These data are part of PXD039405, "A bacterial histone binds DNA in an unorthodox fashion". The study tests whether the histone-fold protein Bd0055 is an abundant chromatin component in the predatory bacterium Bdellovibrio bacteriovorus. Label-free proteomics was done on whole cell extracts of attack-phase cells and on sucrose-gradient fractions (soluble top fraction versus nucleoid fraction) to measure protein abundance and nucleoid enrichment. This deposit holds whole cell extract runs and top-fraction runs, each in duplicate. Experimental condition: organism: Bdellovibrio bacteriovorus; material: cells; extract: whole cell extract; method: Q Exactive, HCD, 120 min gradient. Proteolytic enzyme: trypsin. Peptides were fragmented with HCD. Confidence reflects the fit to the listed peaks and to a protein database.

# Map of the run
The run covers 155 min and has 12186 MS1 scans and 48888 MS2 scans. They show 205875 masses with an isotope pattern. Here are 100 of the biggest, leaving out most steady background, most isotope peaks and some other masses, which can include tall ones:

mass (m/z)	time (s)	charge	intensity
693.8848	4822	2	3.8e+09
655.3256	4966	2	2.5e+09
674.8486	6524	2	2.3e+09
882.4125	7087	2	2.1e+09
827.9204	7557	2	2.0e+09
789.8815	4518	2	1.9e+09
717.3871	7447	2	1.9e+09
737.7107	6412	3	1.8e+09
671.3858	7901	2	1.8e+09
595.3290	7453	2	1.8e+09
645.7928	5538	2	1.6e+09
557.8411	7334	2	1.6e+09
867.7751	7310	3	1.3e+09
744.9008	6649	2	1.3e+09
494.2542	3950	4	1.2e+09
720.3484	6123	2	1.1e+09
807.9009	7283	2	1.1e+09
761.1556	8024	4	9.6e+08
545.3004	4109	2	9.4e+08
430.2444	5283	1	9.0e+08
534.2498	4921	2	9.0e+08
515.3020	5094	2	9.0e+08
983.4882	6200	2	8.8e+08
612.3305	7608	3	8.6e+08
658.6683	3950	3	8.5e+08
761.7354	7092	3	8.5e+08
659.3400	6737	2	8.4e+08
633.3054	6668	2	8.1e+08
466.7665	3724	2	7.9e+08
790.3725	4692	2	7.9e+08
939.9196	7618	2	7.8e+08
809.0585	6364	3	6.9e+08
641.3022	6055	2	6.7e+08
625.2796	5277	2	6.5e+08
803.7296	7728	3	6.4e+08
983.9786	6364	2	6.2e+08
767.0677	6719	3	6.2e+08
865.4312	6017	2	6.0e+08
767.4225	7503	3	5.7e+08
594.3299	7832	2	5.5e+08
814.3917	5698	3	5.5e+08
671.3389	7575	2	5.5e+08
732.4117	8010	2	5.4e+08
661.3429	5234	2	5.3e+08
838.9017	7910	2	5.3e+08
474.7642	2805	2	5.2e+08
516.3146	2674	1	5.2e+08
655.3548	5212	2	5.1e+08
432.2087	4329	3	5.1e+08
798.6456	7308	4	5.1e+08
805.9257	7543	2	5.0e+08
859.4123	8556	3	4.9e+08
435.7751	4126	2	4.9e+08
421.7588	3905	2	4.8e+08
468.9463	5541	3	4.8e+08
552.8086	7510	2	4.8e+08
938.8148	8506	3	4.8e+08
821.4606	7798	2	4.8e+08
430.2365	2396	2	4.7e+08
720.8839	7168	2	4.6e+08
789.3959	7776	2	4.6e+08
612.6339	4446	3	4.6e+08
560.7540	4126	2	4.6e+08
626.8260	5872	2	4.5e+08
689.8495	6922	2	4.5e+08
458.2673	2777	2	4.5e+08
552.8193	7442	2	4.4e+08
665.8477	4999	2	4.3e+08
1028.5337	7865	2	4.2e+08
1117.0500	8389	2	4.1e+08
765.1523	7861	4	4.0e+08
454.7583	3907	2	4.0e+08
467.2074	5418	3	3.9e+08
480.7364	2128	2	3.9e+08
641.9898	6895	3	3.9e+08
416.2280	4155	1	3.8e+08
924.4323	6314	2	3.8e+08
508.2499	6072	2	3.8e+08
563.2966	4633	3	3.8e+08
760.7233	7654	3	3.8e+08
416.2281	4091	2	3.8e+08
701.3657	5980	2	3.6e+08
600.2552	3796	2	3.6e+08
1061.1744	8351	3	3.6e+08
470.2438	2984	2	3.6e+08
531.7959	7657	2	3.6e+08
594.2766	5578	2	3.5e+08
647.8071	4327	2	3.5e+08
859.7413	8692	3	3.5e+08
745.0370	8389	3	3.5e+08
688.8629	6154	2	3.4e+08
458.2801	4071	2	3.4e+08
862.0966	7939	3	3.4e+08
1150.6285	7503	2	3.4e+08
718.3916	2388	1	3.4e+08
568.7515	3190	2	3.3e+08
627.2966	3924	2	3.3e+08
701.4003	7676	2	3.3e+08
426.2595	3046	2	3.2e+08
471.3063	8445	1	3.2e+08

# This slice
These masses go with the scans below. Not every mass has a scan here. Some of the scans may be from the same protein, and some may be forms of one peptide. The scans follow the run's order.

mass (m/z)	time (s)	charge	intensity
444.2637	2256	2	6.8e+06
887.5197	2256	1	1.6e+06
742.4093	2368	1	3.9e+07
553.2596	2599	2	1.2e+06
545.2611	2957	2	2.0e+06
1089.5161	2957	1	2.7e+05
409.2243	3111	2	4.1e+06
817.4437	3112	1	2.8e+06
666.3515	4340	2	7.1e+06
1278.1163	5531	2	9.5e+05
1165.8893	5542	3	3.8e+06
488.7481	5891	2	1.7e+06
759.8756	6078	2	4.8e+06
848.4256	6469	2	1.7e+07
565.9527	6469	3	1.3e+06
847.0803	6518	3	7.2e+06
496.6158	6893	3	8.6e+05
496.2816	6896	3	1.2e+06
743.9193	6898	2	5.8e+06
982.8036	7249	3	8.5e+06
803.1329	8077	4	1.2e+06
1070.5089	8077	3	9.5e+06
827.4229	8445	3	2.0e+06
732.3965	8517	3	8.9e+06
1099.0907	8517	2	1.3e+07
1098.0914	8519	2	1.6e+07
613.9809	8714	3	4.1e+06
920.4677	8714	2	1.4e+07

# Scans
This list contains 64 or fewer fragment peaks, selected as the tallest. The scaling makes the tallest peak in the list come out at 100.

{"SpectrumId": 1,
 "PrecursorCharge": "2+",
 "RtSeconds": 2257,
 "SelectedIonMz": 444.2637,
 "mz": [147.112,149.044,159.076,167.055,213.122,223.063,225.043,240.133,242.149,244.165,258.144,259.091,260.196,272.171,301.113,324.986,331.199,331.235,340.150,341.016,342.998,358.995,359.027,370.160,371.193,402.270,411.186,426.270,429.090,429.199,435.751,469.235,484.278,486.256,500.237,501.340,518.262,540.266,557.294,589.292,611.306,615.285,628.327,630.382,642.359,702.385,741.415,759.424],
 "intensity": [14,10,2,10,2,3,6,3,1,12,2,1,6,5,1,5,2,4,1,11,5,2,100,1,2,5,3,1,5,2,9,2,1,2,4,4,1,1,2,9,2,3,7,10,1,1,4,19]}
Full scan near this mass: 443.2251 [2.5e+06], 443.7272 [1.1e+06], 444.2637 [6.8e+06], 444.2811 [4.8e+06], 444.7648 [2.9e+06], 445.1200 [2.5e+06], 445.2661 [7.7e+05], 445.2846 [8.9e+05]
Peptide call: KEEVAALK (0.99)
Peaks accounted for: y1 at 147.112, b2-18 at 240.133, internal-VAA at 242.149, b2 at 258.144, y2 at 260.196, y3 at 331.235, b3-17 at 370.160, internal-EVAA at 371.193, y4 at 402.270, internal-EEVA at 429.199, prec-17^2+ at 435.751, b4-17 at 469.235, b4 at 486.256, y5 at 501.340, b5-17 at 540.266, b5 at 557.294, b6-17 at 611.306, b6 at 628.327, y6 at 630.382, b7 at 741.415, y7 at 759.424

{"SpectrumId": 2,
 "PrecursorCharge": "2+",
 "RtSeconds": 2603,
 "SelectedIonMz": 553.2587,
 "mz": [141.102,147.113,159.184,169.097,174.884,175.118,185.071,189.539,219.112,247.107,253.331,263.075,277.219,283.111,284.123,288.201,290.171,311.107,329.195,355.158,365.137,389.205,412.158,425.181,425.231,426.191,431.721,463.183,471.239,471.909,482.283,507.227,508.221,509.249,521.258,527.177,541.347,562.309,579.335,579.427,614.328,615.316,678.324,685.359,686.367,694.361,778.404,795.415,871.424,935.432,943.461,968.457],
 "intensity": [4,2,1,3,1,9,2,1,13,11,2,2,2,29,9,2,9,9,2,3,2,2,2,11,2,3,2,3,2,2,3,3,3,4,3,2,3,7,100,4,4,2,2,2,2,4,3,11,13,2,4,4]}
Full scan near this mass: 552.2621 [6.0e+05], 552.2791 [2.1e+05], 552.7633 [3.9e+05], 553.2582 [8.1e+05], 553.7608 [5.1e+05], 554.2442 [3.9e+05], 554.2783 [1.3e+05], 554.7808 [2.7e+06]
Peptide call: M(ox)YTDPGHIR (0.99)
Peaks accounted for: y1 at 175.118, b2-64 at 247.107, a2 at 283.111, y2 at 288.201, y5^2+ at 290.171, b2 at 311.107, y7-18^2+ at 389.205, b3 at 412.158, b4-64 at 463.183, y4 at 482.283, prec-64^2+ at 521.258, b4 at 527.177, y5-17 at 562.309, y5 at 579.335, y6 at 694.361, y7 at 795.415

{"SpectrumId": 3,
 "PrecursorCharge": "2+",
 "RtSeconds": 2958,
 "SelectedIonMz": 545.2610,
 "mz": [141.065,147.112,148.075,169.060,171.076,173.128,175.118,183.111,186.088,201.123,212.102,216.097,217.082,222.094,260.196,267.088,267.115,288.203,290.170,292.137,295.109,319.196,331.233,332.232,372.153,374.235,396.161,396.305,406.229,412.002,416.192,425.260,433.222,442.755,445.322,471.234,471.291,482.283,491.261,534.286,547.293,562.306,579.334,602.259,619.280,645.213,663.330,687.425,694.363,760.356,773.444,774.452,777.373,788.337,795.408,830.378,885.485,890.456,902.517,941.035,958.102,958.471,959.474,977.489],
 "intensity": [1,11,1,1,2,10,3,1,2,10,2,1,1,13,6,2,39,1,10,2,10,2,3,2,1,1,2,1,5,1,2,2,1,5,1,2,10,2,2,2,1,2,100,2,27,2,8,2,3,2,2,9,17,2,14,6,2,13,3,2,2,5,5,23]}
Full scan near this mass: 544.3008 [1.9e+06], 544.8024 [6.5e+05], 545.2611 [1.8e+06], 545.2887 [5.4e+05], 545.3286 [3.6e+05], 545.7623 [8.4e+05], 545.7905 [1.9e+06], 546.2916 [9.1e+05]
Compared with scan 2, the neutral mass is about 16.00 Da lighter. Recurring here: that scan's y1, y2, y4, y5, y5^2+, y6 and y7. Shifted by that mass: scan 2's b2 to 295.109, b3 to 396.161.
Peptide call: MYTDPGHIR (0.99)
Peaks accounted for: y1 at 175.118, internal-TD at 217.082, a2 at 267.115, y2 at 288.203, y5^2+ at 290.170, internal-PGH at 292.137, b2 at 295.109, b3 at 396.161, y3 at 425.260, y4 at 482.283, y5-17 at 562.306, y5 at 579.334, y6 at 694.363, y7 at 795.408, y8 at 958.471, y8 M+1 at 959.474
Likely also present: ISLNEQSTAK/2 at m/z 545.79, with y1 at 147.112, b2 at 201.123, y3 at 319.196, y4 at 406.229, y5 at 534.286, y6 at 663.330, y7 at 777.373, y8 at 890.456, y9 at 977.489

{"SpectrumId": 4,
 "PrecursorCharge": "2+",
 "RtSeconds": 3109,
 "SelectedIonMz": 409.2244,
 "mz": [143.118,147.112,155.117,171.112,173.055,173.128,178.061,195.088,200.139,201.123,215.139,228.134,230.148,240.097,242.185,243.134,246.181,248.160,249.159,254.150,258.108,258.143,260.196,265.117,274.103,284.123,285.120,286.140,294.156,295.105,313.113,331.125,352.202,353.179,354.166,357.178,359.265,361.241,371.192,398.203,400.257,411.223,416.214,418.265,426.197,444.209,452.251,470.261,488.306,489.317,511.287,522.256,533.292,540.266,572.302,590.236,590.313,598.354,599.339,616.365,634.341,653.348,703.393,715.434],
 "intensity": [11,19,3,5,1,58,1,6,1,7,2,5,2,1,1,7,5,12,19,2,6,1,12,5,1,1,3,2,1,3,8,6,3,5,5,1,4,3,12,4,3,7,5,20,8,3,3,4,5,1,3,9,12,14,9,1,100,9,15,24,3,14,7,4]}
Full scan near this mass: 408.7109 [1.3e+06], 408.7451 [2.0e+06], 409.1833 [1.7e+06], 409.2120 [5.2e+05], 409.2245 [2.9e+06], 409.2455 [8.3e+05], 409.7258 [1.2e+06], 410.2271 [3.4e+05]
Peptide call: GGLGDGTLK (0.99)
Peaks accounted for: y1 at 147.112, a3 at 200.139, y4-17^2+ at 201.123, b3 at 228.134, y2-18 at 242.185, y5-18^2+ at 258.143, y2 at 260.196, internal-DGT at 274.103, internal-LGD at 286.140, internal-GDGT at 331.125, y7^2+ at 352.202, y3 at 361.241, y4-18 at 400.257, y4 at 418.265, y5 at 533.292, y6-18 at 572.302, y6 at 590.313, y7 at 703.393
Likely also present: TVQELVK/2 at m/z 408.75, with y2 at 246.181, y3 at 359.265, y4 at 488.306, y5 at 616.365, y6 at 715.434

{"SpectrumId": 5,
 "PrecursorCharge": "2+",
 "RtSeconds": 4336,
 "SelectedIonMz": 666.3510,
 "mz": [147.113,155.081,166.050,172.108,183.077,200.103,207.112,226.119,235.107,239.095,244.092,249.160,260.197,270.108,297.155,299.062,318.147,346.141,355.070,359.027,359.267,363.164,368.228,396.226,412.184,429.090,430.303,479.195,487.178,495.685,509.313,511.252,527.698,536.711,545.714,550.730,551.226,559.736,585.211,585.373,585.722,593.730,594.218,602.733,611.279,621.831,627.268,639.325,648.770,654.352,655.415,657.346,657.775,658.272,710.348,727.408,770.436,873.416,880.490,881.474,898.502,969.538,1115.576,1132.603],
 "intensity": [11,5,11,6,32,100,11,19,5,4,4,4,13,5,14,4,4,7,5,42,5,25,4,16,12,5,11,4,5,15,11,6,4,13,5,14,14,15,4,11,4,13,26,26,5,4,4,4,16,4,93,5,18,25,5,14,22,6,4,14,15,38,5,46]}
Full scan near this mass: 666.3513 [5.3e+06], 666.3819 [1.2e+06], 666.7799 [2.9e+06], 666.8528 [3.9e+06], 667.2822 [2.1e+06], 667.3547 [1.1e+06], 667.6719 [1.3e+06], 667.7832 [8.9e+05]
Peptide call: AQYAQDPQAVLK (0.99)
Peaks accounted for: y1 at 147.113, a2 at 172.108, b2-17 at 183.077, b2 at 200.103, internal-YA-28 at 207.112, internal-PQ at 226.119, internal-YA at 235.107, internal-QD at 244.092, y2 at 260.197, internal-PQA at 297.155, b3-17 at 346.141, y3 at 359.267, b3 at 363.164, internal-PQAV at 396.226, internal-AQDP at 412.184, y4 at 430.303, internal-PQAVL at 509.313, y11-18^2+ at 621.831, y6 at 655.415, prec-18^2+ at 657.346, y7 at 770.436, y8-18 at 880.490, y8-17 at 881.474, y8 at 898.502, y9 at 969.538, y10-17 at 1115.576, y10 at 1132.603

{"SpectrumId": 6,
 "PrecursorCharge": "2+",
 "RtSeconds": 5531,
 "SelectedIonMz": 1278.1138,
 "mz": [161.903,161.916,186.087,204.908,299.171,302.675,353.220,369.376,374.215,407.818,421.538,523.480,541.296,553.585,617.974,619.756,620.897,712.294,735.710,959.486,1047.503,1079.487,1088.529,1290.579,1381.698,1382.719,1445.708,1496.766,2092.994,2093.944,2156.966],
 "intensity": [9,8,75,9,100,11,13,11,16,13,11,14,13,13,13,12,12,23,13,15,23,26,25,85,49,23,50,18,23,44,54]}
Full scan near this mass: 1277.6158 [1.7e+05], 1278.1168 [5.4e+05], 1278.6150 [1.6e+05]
Peptide call: ANLVPAGEDQNPM(ox)IEQTNEIAQR isolated at M+1 (0.85)
Peaks accounted for: b2 at 186.087, b3 at 299.171, y3 at 374.215, y8 at 959.486, y9 at 1088.529, y12-64 at 1381.698, y12 at 1445.708, y19-64 at 2092.994, y19 at 2156.966

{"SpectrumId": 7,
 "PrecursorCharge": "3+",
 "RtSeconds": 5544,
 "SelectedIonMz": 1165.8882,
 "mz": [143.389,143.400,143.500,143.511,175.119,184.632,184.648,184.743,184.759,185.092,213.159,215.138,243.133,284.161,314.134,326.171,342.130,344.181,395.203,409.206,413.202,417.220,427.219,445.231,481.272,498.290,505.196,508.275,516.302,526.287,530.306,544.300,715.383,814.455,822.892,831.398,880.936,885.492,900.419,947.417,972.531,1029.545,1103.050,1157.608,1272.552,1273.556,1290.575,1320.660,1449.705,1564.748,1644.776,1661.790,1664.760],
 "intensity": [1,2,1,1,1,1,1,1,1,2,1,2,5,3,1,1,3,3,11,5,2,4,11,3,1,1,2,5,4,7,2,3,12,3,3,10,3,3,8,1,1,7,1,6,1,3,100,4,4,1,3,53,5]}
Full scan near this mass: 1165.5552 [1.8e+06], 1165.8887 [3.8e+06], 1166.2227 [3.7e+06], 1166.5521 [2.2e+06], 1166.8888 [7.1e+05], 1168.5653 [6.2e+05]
Peptide call: no confident match

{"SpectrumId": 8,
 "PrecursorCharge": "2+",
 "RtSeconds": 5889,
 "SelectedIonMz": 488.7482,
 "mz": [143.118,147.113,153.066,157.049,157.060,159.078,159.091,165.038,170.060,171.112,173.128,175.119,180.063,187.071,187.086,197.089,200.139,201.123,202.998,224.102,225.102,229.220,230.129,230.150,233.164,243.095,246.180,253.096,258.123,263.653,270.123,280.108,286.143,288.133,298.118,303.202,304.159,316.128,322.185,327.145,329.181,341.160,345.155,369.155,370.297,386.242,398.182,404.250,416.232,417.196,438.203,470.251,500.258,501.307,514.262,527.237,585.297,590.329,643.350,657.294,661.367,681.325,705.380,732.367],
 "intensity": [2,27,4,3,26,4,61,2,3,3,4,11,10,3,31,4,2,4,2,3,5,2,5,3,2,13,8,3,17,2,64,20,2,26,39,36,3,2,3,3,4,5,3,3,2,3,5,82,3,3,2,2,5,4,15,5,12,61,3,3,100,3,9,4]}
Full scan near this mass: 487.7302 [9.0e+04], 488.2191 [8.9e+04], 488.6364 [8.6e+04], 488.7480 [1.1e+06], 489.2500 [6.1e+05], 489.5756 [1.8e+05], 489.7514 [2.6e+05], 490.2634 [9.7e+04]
Peptide call: EWAWTGVK (0.99)
Peaks accounted for: y1 at 147.113, internal-TG at 159.078, imm W at 159.091, internal-WA-28 at 230.129, y2 at 246.180, internal-WA at 258.123, a2 at 288.133, b2-18 at 298.118, y3 at 303.202, b2 at 316.128, y6-18^2+ at 322.185, internal-WTG-18 at 327.145, internal-WTG at 345.155, b3-18 at 369.155, y4-18 at 386.242, y4 at 404.250, y5 at 590.329, y6-18 at 643.350, y6 at 661.367

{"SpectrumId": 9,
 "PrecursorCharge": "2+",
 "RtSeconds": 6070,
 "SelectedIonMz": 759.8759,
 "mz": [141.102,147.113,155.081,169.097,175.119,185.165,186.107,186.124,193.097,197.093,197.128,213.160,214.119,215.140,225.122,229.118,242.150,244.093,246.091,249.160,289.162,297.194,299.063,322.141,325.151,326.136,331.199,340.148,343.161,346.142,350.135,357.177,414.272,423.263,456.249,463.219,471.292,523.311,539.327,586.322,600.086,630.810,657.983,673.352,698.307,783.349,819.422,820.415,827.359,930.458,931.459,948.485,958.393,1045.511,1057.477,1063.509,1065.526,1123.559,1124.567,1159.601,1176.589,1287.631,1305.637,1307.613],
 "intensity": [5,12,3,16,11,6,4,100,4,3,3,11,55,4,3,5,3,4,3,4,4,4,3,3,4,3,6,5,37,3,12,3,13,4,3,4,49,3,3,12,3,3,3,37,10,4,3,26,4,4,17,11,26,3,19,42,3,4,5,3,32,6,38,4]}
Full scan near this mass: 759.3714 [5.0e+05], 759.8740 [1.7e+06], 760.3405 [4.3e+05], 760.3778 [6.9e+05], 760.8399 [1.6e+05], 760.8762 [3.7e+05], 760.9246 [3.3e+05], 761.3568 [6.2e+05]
Peptide call: NVELDQFSDGPGIK (0.99)
Peaks accounted for: y1 at 147.113, internal-GP at 155.081, a2 at 186.124, b2-17 at 197.093, b2 at 214.119, internal-VE at 229.118, internal-DQ at 244.093, b3-18 at 325.151, b3-17 at 326.136, b3 at 343.161, internal-FSD at 350.135, internal-LDQ at 357.177, y4 at 414.272, b4 at 456.249, y5 at 471.292, y6 at 586.322, y7 at 673.352, y8 at 820.415, y9-18 at 930.458, y9-17 at 931.459, y9 at 948.485, y10 at 1063.509, y11 at 1176.589, y12-18 at 1287.631, y12 at 1305.637

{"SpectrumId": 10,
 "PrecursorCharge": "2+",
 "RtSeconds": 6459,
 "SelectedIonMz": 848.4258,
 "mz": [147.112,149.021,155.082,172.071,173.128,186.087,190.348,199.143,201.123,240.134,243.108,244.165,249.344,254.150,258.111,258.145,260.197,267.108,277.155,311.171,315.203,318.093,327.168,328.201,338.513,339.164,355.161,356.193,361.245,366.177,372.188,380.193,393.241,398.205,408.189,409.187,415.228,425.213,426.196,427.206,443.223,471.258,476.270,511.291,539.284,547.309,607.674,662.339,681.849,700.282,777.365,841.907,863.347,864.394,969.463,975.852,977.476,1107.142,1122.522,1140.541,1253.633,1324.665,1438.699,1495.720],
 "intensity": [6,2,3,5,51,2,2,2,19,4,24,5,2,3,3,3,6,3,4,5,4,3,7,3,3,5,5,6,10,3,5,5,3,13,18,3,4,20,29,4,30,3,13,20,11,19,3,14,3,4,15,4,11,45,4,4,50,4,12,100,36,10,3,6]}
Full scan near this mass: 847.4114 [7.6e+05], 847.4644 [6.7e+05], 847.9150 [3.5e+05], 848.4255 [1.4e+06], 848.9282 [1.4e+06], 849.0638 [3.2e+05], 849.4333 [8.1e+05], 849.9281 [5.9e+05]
Peptide call: SLGNAIYLSDDADTIK (0.99)
Peaks accounted for: y1 at 147.112, internal-GN at 172.071, a2 at 173.128, internal-NA at 186.087, b2 at 201.123, b3-18 at 240.134, internal-GNA at 243.108, b3 at 258.145, y2 at 260.197, internal-IY at 277.155, internal-SDD at 318.093, b4-17 at 355.161, internal-LGNA at 356.193, y3 at 361.245, b4 at 372.188, a5 at 415.228, b5-18 at 425.213, b5-17 at 426.196, b5 at 443.223, y4 at 476.270, b6-17 at 539.284, y5 at 547.309, y6 at 662.339, y7 at 777.365, y8 at 864.394, y9 at 977.476, y10-18 at 1122.522, y10 at 1140.541, y11 at 1253.633, y12 at 1324.665, y13 at 1438.699, y14 at 1495.720

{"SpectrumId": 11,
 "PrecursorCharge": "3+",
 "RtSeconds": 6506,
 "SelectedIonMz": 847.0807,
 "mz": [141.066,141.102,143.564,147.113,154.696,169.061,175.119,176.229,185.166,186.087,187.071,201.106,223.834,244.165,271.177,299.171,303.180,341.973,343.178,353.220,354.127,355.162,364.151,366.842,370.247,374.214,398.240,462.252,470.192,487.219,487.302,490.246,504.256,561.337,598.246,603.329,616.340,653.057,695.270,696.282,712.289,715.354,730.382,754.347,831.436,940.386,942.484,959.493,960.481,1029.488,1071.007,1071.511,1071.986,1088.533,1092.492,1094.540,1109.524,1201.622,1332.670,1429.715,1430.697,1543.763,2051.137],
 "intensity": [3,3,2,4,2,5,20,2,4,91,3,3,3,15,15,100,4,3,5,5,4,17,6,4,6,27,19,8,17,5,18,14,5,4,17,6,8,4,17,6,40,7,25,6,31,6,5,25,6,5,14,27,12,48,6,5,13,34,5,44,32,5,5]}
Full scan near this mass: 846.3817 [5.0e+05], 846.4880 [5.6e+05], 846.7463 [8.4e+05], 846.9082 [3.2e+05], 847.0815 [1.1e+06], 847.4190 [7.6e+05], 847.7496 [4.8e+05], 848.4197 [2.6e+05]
Peptide call: ANLVPAGEDQNPMIEQTNEIAQR isolated at M+1 (0.99)
Peaks accounted for: b2-17 at 169.061, y1 at 175.119, b2 at 186.087, internal-GE at 187.071, a3 at 271.177, b3 at 299.171, y2 at 303.180, internal-PAGE at 355.162, a4 at 370.247, y3 at 374.214, b4 at 398.240, internal-PAGED at 470.192, y4 at 487.302, internal-PAGEDQ at 598.246, y5 at 616.340, y12^2+ at 715.354, y6 at 730.382, y7 at 831.436, y8 at 959.493, y19^2+ at 1071.007, y9-17 at 1071.511, y9 at 1088.533, b11-17 at 1092.492, b11 at 1109.524, y10 at 1201.622, y11 at 1332.670, y12 at 1429.715, y13 at 1543.763

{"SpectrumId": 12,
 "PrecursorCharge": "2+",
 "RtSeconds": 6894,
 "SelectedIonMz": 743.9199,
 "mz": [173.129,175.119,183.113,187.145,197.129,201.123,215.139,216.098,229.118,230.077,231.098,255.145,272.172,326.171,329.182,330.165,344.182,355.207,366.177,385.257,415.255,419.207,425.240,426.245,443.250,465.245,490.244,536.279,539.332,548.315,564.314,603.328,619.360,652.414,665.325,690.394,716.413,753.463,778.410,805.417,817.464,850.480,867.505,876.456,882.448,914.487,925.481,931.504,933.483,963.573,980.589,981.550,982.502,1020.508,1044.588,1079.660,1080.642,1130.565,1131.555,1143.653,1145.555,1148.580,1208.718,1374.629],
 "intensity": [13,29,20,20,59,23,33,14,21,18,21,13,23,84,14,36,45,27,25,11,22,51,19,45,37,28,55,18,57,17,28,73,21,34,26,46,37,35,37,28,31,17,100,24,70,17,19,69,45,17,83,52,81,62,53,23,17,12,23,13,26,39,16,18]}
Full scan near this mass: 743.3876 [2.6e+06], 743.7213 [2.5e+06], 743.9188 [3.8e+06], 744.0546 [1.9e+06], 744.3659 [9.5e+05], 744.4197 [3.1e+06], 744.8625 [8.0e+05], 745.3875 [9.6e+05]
Peptide call: LTEVLNTIIAPM(ox)R (0.99)
Peaks accounted for: y1 at 175.119, a2 at 187.145, b2-18 at 197.129, b2 at 215.139, b3-18 at 326.171, internal-LNT at 329.182, internal-TEV at 330.165, b3 at 344.182, y3-64 at 355.207, a4 at 415.255, y3 at 419.207, b4-18 at 425.240, y4-64 at 426.245, b4 at 443.250, y4 at 490.244, y5-64 at 539.332, y5 at 603.328, y6-64 at 652.414, y6 at 716.413, y7-64 at 753.463, y7 at 817.464, y8-64 at 867.505, y8 at 931.504, y9-64 at 980.589, y9 at 1044.588, y10-64 at 1079.660, y10 at 1143.653
Likely also present: IDHVVFGNVVQSGADAAYLPR/3 at m/z 743.39, with b2 at 229.118, y2 at 272.172, b3 at 366.177, y3 at 385.257, b4 at 465.245, b5 at 564.314, y5 at 619.360, y6 at 690.394, y7 at 805.417, y8 at 876.456, b8 at 882.448, y9 at 933.483, y10 at 1020.508

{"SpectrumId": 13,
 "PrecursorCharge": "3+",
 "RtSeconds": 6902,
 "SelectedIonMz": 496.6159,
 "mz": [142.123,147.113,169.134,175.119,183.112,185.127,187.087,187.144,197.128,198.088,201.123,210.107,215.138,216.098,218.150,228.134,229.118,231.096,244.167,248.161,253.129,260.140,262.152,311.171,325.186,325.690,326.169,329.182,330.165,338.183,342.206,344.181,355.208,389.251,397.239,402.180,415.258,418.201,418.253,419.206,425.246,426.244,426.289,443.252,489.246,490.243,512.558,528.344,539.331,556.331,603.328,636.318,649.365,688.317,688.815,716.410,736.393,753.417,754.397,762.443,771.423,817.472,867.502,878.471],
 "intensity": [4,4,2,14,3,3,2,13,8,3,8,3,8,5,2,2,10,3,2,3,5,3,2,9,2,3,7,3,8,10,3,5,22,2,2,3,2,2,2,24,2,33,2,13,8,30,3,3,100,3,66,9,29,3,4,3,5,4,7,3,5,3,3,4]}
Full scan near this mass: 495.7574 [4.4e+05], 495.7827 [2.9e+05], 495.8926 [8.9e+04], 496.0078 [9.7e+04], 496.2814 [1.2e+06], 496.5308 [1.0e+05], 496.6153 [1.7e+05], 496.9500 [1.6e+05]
Peptide call: LTEVLNTIIAPM(ox)R isolated at M+1 (0.98)
Peaks accounted for: y1 at 175.119, a2 at 187.144, b2-18 at 197.128, y3^2+ at 210.107, b2 at 215.138, internal-LNT-18 at 311.171, b3-18 at 326.169, internal-LNT at 329.182, internal-TEV at 330.165, b3 at 344.181, y3-64 at 355.208, y3-17 at 402.180, y3 at 419.206, y4-64 at 426.244, b4 at 443.252, y4 at 490.243, y5-64 at 539.331, b5 at 556.331, y5 at 603.328, y6 at 716.410, b7-18 at 753.417, b7-17 at 754.397, b7 at 771.423, y8-64 at 867.502

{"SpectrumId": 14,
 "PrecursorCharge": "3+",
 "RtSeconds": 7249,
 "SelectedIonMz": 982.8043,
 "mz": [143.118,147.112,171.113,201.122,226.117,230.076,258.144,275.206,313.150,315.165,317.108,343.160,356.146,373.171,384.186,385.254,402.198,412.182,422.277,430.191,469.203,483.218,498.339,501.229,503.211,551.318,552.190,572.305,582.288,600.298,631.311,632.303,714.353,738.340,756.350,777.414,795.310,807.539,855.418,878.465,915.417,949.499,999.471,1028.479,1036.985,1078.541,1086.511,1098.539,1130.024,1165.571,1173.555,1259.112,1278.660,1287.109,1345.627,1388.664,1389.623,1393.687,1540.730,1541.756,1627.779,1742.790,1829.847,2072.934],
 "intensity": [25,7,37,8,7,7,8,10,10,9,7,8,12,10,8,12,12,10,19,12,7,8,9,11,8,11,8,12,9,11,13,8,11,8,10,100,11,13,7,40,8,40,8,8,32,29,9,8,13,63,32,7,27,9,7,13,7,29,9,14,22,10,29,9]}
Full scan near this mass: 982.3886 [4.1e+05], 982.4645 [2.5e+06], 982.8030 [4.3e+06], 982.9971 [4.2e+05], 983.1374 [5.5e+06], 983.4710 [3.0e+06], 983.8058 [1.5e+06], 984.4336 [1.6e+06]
Peptide call: VASDGGLSSVGSVSDSFDLSEATPEEFKK isolated at M+1 (0.99)
Peaks accounted for: a2 at 143.118, y1 at 147.112, b2 at 171.113, internal-LS at 201.122, internal-DGG at 230.076, b3 at 258.144, y2 at 275.206, internal-GGLS at 315.165, internal-SDGG at 317.108, internal-DGGL at 343.160, internal-PEE at 356.146, b4 at 373.171, a5 at 402.198, b5-18 at 412.182, y3 at 422.277, b5 at 430.191, b6-18 at 469.203, internal-PEEF at 503.211, y4 at 551.318, a7 at 572.305, b7-18 at 582.288, b7 at 600.298, y11-17^2+ at 631.311, b9-18 at 756.350, y6 at 777.414, b10-18 at 855.418, y7 at 878.465, y16^2+ at 915.417, y8 at 949.499, b12-18 at 999.471, y19-17^2+ at 1028.479, y19^2+ at 1036.985, y9 at 1078.541, y20^2+ at 1086.511, b13-18 at 1098.539, y21^2+ at 1130.024, y10 at 1165.571, y22^2+ at 1173.555, y11 at 1278.660, y25^2+ at 1287.109, y12 at 1393.687, y13 at 1540.730, y14 at 1627.779, y15 at 1742.790, y16 at 1829.847, y19 at 2072.934

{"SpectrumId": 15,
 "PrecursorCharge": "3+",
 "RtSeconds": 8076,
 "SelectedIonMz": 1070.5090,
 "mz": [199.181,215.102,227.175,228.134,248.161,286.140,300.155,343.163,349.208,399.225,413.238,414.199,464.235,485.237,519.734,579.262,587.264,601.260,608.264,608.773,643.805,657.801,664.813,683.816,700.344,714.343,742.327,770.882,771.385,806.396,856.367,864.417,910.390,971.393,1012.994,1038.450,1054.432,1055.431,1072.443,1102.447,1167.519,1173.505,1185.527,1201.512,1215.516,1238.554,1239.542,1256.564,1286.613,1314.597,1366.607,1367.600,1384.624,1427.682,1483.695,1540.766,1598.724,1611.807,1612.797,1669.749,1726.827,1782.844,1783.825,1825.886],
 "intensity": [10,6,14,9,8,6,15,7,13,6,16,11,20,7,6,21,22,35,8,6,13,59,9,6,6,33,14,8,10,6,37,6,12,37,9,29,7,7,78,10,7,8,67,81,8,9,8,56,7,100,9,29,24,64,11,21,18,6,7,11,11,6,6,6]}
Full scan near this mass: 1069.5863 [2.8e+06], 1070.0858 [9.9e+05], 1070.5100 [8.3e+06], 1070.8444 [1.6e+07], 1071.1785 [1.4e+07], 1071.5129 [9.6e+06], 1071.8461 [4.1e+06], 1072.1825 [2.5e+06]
Peptide call: VDLQDSHDQYIIIADVQALTDNYDDTTK (0.99)
Peaks accounted for: internal-II-28 at 199.181, b2 at 215.102, internal-II at 227.175, internal-VQ at 228.134, y2 at 248.161, internal-ADV at 286.140, internal-IAD at 300.155, internal-DVQ at 343.163, y3 at 349.208, internal-IADV at 399.225, internal-IIAD at 413.238, internal-ADVQ at 414.199, y4 at 464.235, b9^2+ at 519.734, y5 at 579.262, b10^2+ at 601.260, b11^2+ at 657.801, y12-18^2+ at 683.816, b12^2+ at 714.343, y6 at 742.327, b13^2+ at 770.882, b13^2+ M+1 at 771.385, b14^2+ at 806.396, y7 at 856.367, b8 at 910.390, y8 at 971.393, b18^2+ at 1012.994, b9 at 1038.450, y9-18 at 1054.432, y9-18 M+1 at 1055.431, y9 at 1072.443, y10-18 at 1167.519, y10 at 1185.527, b10 at 1201.512, y11-18 at 1238.554, y11-17 at 1239.542, y11 at 1256.564, b11 at 1314.597, y12-18 at 1366.607, y12-17 at 1367.600, y12 at 1384.624, b12 at 1427.682, y13 at 1483.695, b13 at 1540.766, y14 at 1598.724, b14 at 1611.807, b14 M+1 at 1612.797, y15 at 1669.749, b15 at 1726.827, y16 at 1782.844, b16 at 1825.886

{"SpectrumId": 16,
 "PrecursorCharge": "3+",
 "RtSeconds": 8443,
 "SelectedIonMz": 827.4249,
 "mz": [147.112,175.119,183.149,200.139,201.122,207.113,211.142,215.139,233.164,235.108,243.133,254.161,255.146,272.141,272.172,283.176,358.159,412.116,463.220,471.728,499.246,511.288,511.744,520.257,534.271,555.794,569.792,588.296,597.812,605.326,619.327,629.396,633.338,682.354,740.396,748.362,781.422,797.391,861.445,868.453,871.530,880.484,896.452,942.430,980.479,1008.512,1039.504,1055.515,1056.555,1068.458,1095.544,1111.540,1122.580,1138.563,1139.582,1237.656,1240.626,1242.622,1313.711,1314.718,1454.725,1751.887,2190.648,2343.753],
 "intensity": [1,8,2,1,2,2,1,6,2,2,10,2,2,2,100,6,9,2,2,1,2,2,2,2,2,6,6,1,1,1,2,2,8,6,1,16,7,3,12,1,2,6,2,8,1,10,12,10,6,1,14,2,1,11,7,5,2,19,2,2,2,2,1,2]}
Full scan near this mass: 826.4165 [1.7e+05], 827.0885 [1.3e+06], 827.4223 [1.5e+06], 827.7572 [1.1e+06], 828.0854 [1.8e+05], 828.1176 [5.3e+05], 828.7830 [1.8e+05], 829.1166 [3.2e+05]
Peptide call: IEDPGKVEGNVVFSFLDVFDPR isolated at M+1 (0.99)
Peaks accounted for: y1 at 175.119, internal-FS-28 at 207.113, a2 at 215.139, internal-FS at 235.108, b2 at 243.133, y2-18 at 254.161, y2-17 at 255.146, y2 at 272.172, internal-PGK at 283.176, b3 at 358.159, internal-SFLD at 463.220, internal-PGKVE at 511.288, b10-17^2+ at 511.744, b10^2+ at 520.257, y4 at 534.271, b11^2+ at 569.792, b12^2+ at 619.327, y5 at 633.338, y6 at 748.362, y7 at 861.445, b8 at 868.453, y8 at 1008.512, b10 at 1039.504, y9 at 1095.544, b11 at 1138.563, b12 at 1237.656, y10 at 1242.622, b14-17 at 1454.725

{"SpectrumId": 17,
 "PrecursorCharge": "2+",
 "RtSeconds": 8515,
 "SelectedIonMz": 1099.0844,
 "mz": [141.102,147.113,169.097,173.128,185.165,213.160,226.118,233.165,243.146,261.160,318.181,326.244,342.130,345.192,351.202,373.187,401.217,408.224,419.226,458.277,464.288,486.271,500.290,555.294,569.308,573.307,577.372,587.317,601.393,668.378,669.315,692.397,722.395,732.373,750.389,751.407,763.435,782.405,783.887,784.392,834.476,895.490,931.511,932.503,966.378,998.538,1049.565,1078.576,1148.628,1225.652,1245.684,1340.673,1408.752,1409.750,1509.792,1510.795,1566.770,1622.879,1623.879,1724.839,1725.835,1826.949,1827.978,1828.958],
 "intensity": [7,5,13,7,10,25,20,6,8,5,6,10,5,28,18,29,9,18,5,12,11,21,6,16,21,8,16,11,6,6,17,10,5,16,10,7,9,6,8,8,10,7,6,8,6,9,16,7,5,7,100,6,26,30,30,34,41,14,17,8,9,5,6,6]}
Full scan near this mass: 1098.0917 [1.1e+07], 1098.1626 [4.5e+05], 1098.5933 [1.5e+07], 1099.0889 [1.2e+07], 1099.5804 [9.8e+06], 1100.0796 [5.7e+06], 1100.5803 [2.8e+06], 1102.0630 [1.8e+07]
Peptide call: SLPAGFLTYPVSQAADILGFK isolated at M+2 (0.90)
Peaks accounted for: y1 at 147.113, a2 at 173.128, internal-PAG at 226.118, internal-GFL at 318.181, y3 at 351.202, internal-PAGF at 373.187, b5-18 at 408.224, internal-GFLT at 419.226, y4 at 464.288, internal-PAGFL at 486.271, b6-18 at 555.294, b6 at 573.307, y5 at 577.372, internal-PAGFLT at 587.317, b7-18 at 668.378, y6 at 692.397, y7 at 763.435, y8 at 834.476, y10 at 1049.565, y11 at 1148.628, y12 at 1245.684, y13 at 1408.752, y13 M+1 at 1409.750, y14 at 1509.792, y14 M+1 at 1510.795, y15 at 1622.879, y15 M+1 at 1623.879, y17 at 1826.949

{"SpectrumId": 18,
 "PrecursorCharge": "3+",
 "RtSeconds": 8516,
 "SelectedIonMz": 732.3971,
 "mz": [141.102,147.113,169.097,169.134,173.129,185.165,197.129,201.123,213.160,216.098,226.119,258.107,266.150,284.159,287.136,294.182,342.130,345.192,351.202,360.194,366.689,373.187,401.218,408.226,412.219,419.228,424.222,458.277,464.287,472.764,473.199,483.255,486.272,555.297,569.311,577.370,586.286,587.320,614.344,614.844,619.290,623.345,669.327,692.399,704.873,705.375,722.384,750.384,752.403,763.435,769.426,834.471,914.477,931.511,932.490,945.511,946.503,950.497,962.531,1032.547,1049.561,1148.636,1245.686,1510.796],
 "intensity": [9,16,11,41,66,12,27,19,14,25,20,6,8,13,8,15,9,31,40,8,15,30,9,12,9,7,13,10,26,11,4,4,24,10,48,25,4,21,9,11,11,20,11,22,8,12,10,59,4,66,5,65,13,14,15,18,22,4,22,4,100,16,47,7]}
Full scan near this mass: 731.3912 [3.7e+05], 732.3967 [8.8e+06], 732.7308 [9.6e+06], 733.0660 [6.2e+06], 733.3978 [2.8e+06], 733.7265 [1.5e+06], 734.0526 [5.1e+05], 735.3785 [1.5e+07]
Peptide call: SLPAGFLTYPVSQAADILGFK (0.99)
Peaks accounted for: internal-PA-28 at 141.102, y1 at 147.113, internal-PA at 169.097, internal-PV-28 at 169.134, a2 at 173.129, internal-PV at 197.129, b2 at 201.123, internal-SQ at 216.098, internal-PAG at 226.119, internal-AAD at 258.107, internal-PVS-18 at 266.150, internal-PVS at 284.159, internal-SQA at 287.136, y2 at 294.182, y3 at 351.202, internal-YPV at 360.194, internal-PAGF at 373.187, b5-18 at 408.226, internal-PVSQ at 412.219, internal-GFLT at 419.228, y4 at 464.287, y9-18^2+ at 472.764, internal-PVSQA at 483.255, internal-PAGFL at 486.272, b6-18 at 555.297, y5 at 577.370, internal-PAGFLT at 587.320, y12-18^2+ at 614.344, y12-18^2+ M+1 at 614.844, y12^2+ at 623.345, y6 at 692.399, y13^2+ at 704.873, y13^2+ M+1 at 705.375, y7 at 763.435, b8-18 at 769.426, y8 at 834.471, b9-18 at 932.490, y9-17 at 945.511, b9 at 950.497, y9 at 962.531, y10 at 1049.561, y11 at 1148.636, y12 at 1245.686

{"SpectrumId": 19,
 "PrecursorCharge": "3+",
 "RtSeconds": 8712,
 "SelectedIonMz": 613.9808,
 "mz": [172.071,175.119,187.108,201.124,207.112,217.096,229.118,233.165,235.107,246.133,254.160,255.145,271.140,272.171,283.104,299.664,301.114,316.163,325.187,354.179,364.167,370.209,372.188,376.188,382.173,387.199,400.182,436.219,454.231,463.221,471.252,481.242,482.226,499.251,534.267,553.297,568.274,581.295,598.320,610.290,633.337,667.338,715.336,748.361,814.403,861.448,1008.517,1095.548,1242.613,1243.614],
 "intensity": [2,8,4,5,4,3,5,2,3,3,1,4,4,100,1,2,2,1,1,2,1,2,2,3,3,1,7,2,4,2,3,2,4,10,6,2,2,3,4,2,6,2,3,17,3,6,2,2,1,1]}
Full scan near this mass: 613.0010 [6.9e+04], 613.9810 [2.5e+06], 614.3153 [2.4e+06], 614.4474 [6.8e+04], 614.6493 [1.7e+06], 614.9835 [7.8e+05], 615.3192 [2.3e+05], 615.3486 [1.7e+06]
Peptide call: VEGNVVFSFLDVFDPR (0.99)
Peaks accounted for: internal-GN at 172.071, y1 at 175.119, a2 at 201.124, internal-FS-28 at 207.112, internal-FS-18 at 217.096, b2 at 229.118, internal-FS at 235.107, y2-18 at 254.160, y2-17 at 255.145, internal-GNV at 271.140, y2 at 272.171, internal-EGN-18 at 283.104, internal-EGN at 301.114, internal-GNVV at 370.209, a4 at 372.188, internal-FLD at 376.188, b4-18 at 382.173, y3 at 387.199, b4 at 400.182, internal-SFLD at 463.221, a5 at 471.252, b5-18 at 481.242, b5-17 at 482.226, b5 at 499.251, y4 at 534.267, b6-17 at 581.295, b6 at 598.320, y5 at 633.337, y6 at 748.361, b8-18 at 814.403, y7 at 861.448, y8 at 1008.517, y9 at 1095.548, y10 at 1242.613, y10 M+1 at 1243.614

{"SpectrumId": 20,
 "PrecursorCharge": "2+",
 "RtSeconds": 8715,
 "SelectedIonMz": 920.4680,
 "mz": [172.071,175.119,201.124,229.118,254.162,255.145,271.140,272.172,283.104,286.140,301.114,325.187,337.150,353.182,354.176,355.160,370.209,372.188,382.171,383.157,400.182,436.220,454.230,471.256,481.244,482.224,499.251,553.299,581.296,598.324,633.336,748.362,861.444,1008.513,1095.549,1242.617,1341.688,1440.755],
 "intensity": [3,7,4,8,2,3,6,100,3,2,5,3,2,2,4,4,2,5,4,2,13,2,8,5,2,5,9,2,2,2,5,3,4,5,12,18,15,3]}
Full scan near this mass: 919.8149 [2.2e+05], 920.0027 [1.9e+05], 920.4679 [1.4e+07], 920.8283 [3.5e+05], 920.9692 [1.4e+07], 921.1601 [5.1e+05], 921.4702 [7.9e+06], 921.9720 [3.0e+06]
Same neutral mass as scan 19, in a different charge state and at about the same time. Recurring here: that scan's y1, y2, y5, y6, y7, y8, y9 and y10.
Peptide call: VEGNVVFSFLDVFDPR (0.99)
Peaks accounted for: internal-GN at 172.071, y1 at 175.119, a2 at 201.124, b2 at 229.118, y2-18 at 254.162, y2-17 at 255.145, internal-GNV at 271.140, y2 at 272.172, internal-EGN-18 at 283.104, b3 at 286.140, internal-EGN at 301.114, internal-GNVV at 370.209, a4 at 372.188, b4-18 at 382.171, b4-17 at 383.157, b4 at 400.182, a5 at 471.256, b5-18 at 481.244, b5-17 at 482.224, b5 at 499.251, b6-17 at 581.296, b6 at 598.324, y5 at 633.336, y6 at 748.362, y7 at 861.444, y8 at 1008.513, y9 at 1095.549, y10 at 1242.617, y11 at 1341.688, y12 at 1440.755

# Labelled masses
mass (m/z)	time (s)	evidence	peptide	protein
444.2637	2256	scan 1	KEEVAALK	trpS
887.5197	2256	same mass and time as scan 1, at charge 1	KEEVAALK	trpS
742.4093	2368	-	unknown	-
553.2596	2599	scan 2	M(ox)YTDPGHIR	trpS
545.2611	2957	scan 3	MYTDPGHIR	trpS
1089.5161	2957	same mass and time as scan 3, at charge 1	MYTDPGHIR	trpS
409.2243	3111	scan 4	GGLGDGTLK	trpS
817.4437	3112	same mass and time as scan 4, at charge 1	GGLGDGTLK	trpS
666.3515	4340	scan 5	AQYAQDPQAVLK	trpS
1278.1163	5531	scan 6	ANLVPAGEDQNPM(ox)IEQTNEIAQR isolated at M+1	trpS
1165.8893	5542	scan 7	unknown	-
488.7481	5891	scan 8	EWAWTGVK	Uncharacterized protein (Q6MR25)
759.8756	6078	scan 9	NVELDQFSDGPGIK	Uncharacterized protein (Q6MR25)
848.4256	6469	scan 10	SLGNAIYLSDDADTIK	trpS
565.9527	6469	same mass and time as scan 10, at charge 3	SLGNAIYLSDDADTIK	trpS
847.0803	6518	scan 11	ANLVPAGEDQNPMIEQTNEIAQR isolated at M+1	trpS
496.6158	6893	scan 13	LTEVLNTIIAPM(ox)R isolated at M+1	trpS
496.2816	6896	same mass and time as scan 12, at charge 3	LTEVLNTIIAPM(ox)R	trpS
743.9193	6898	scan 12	LTEVLNTIIAPM(ox)R	trpS
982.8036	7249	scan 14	VASDGGLSSVGSVSDSFDLSEATPEEFKK isolated at M+1	Uncharacterized protein (Q6MR25)
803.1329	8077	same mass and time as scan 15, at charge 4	VDLQDSHDQYIIIADVQALTDNYDDTTK	trpS
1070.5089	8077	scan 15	VDLQDSHDQYIIIADVQALTDNYDDTTK	trpS
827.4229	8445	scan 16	IEDPGKVEGNVVFSFLDVFDPR isolated at M+1	trpS
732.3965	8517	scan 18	SLPAGFLTYPVSQAADILGFK	trpS
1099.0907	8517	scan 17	SLPAGFLTYPVSQAADILGFK isolated at M+2	trpS
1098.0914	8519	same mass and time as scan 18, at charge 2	SLPAGFLTYPVSQAADILGFK	trpS
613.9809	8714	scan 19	VEGNVVFSFLDVFDPR	trpS
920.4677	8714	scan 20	VEGNVVFSFLDVFDPR	trpS

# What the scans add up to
- Scans 1, 2, 3, 4, 5, 6, 10, 11, 12, 13, 15, 16, 17, 18, 19 and 20: 11 peptides of Tryptophan--tRNA ligase (trpS, Q6MQG1). These scans cover residues 28-55, 122-165, 200-215, 221-259, 265-273, 276-288 and 292-303 of its 331 residues.
- Scans 8, 9 and 14: 3 peptides of Uncharacterized protein (Bd0276, Q6MR25). These scans cover residues 41-69, 78-91 and 192-199 of its 230 residues.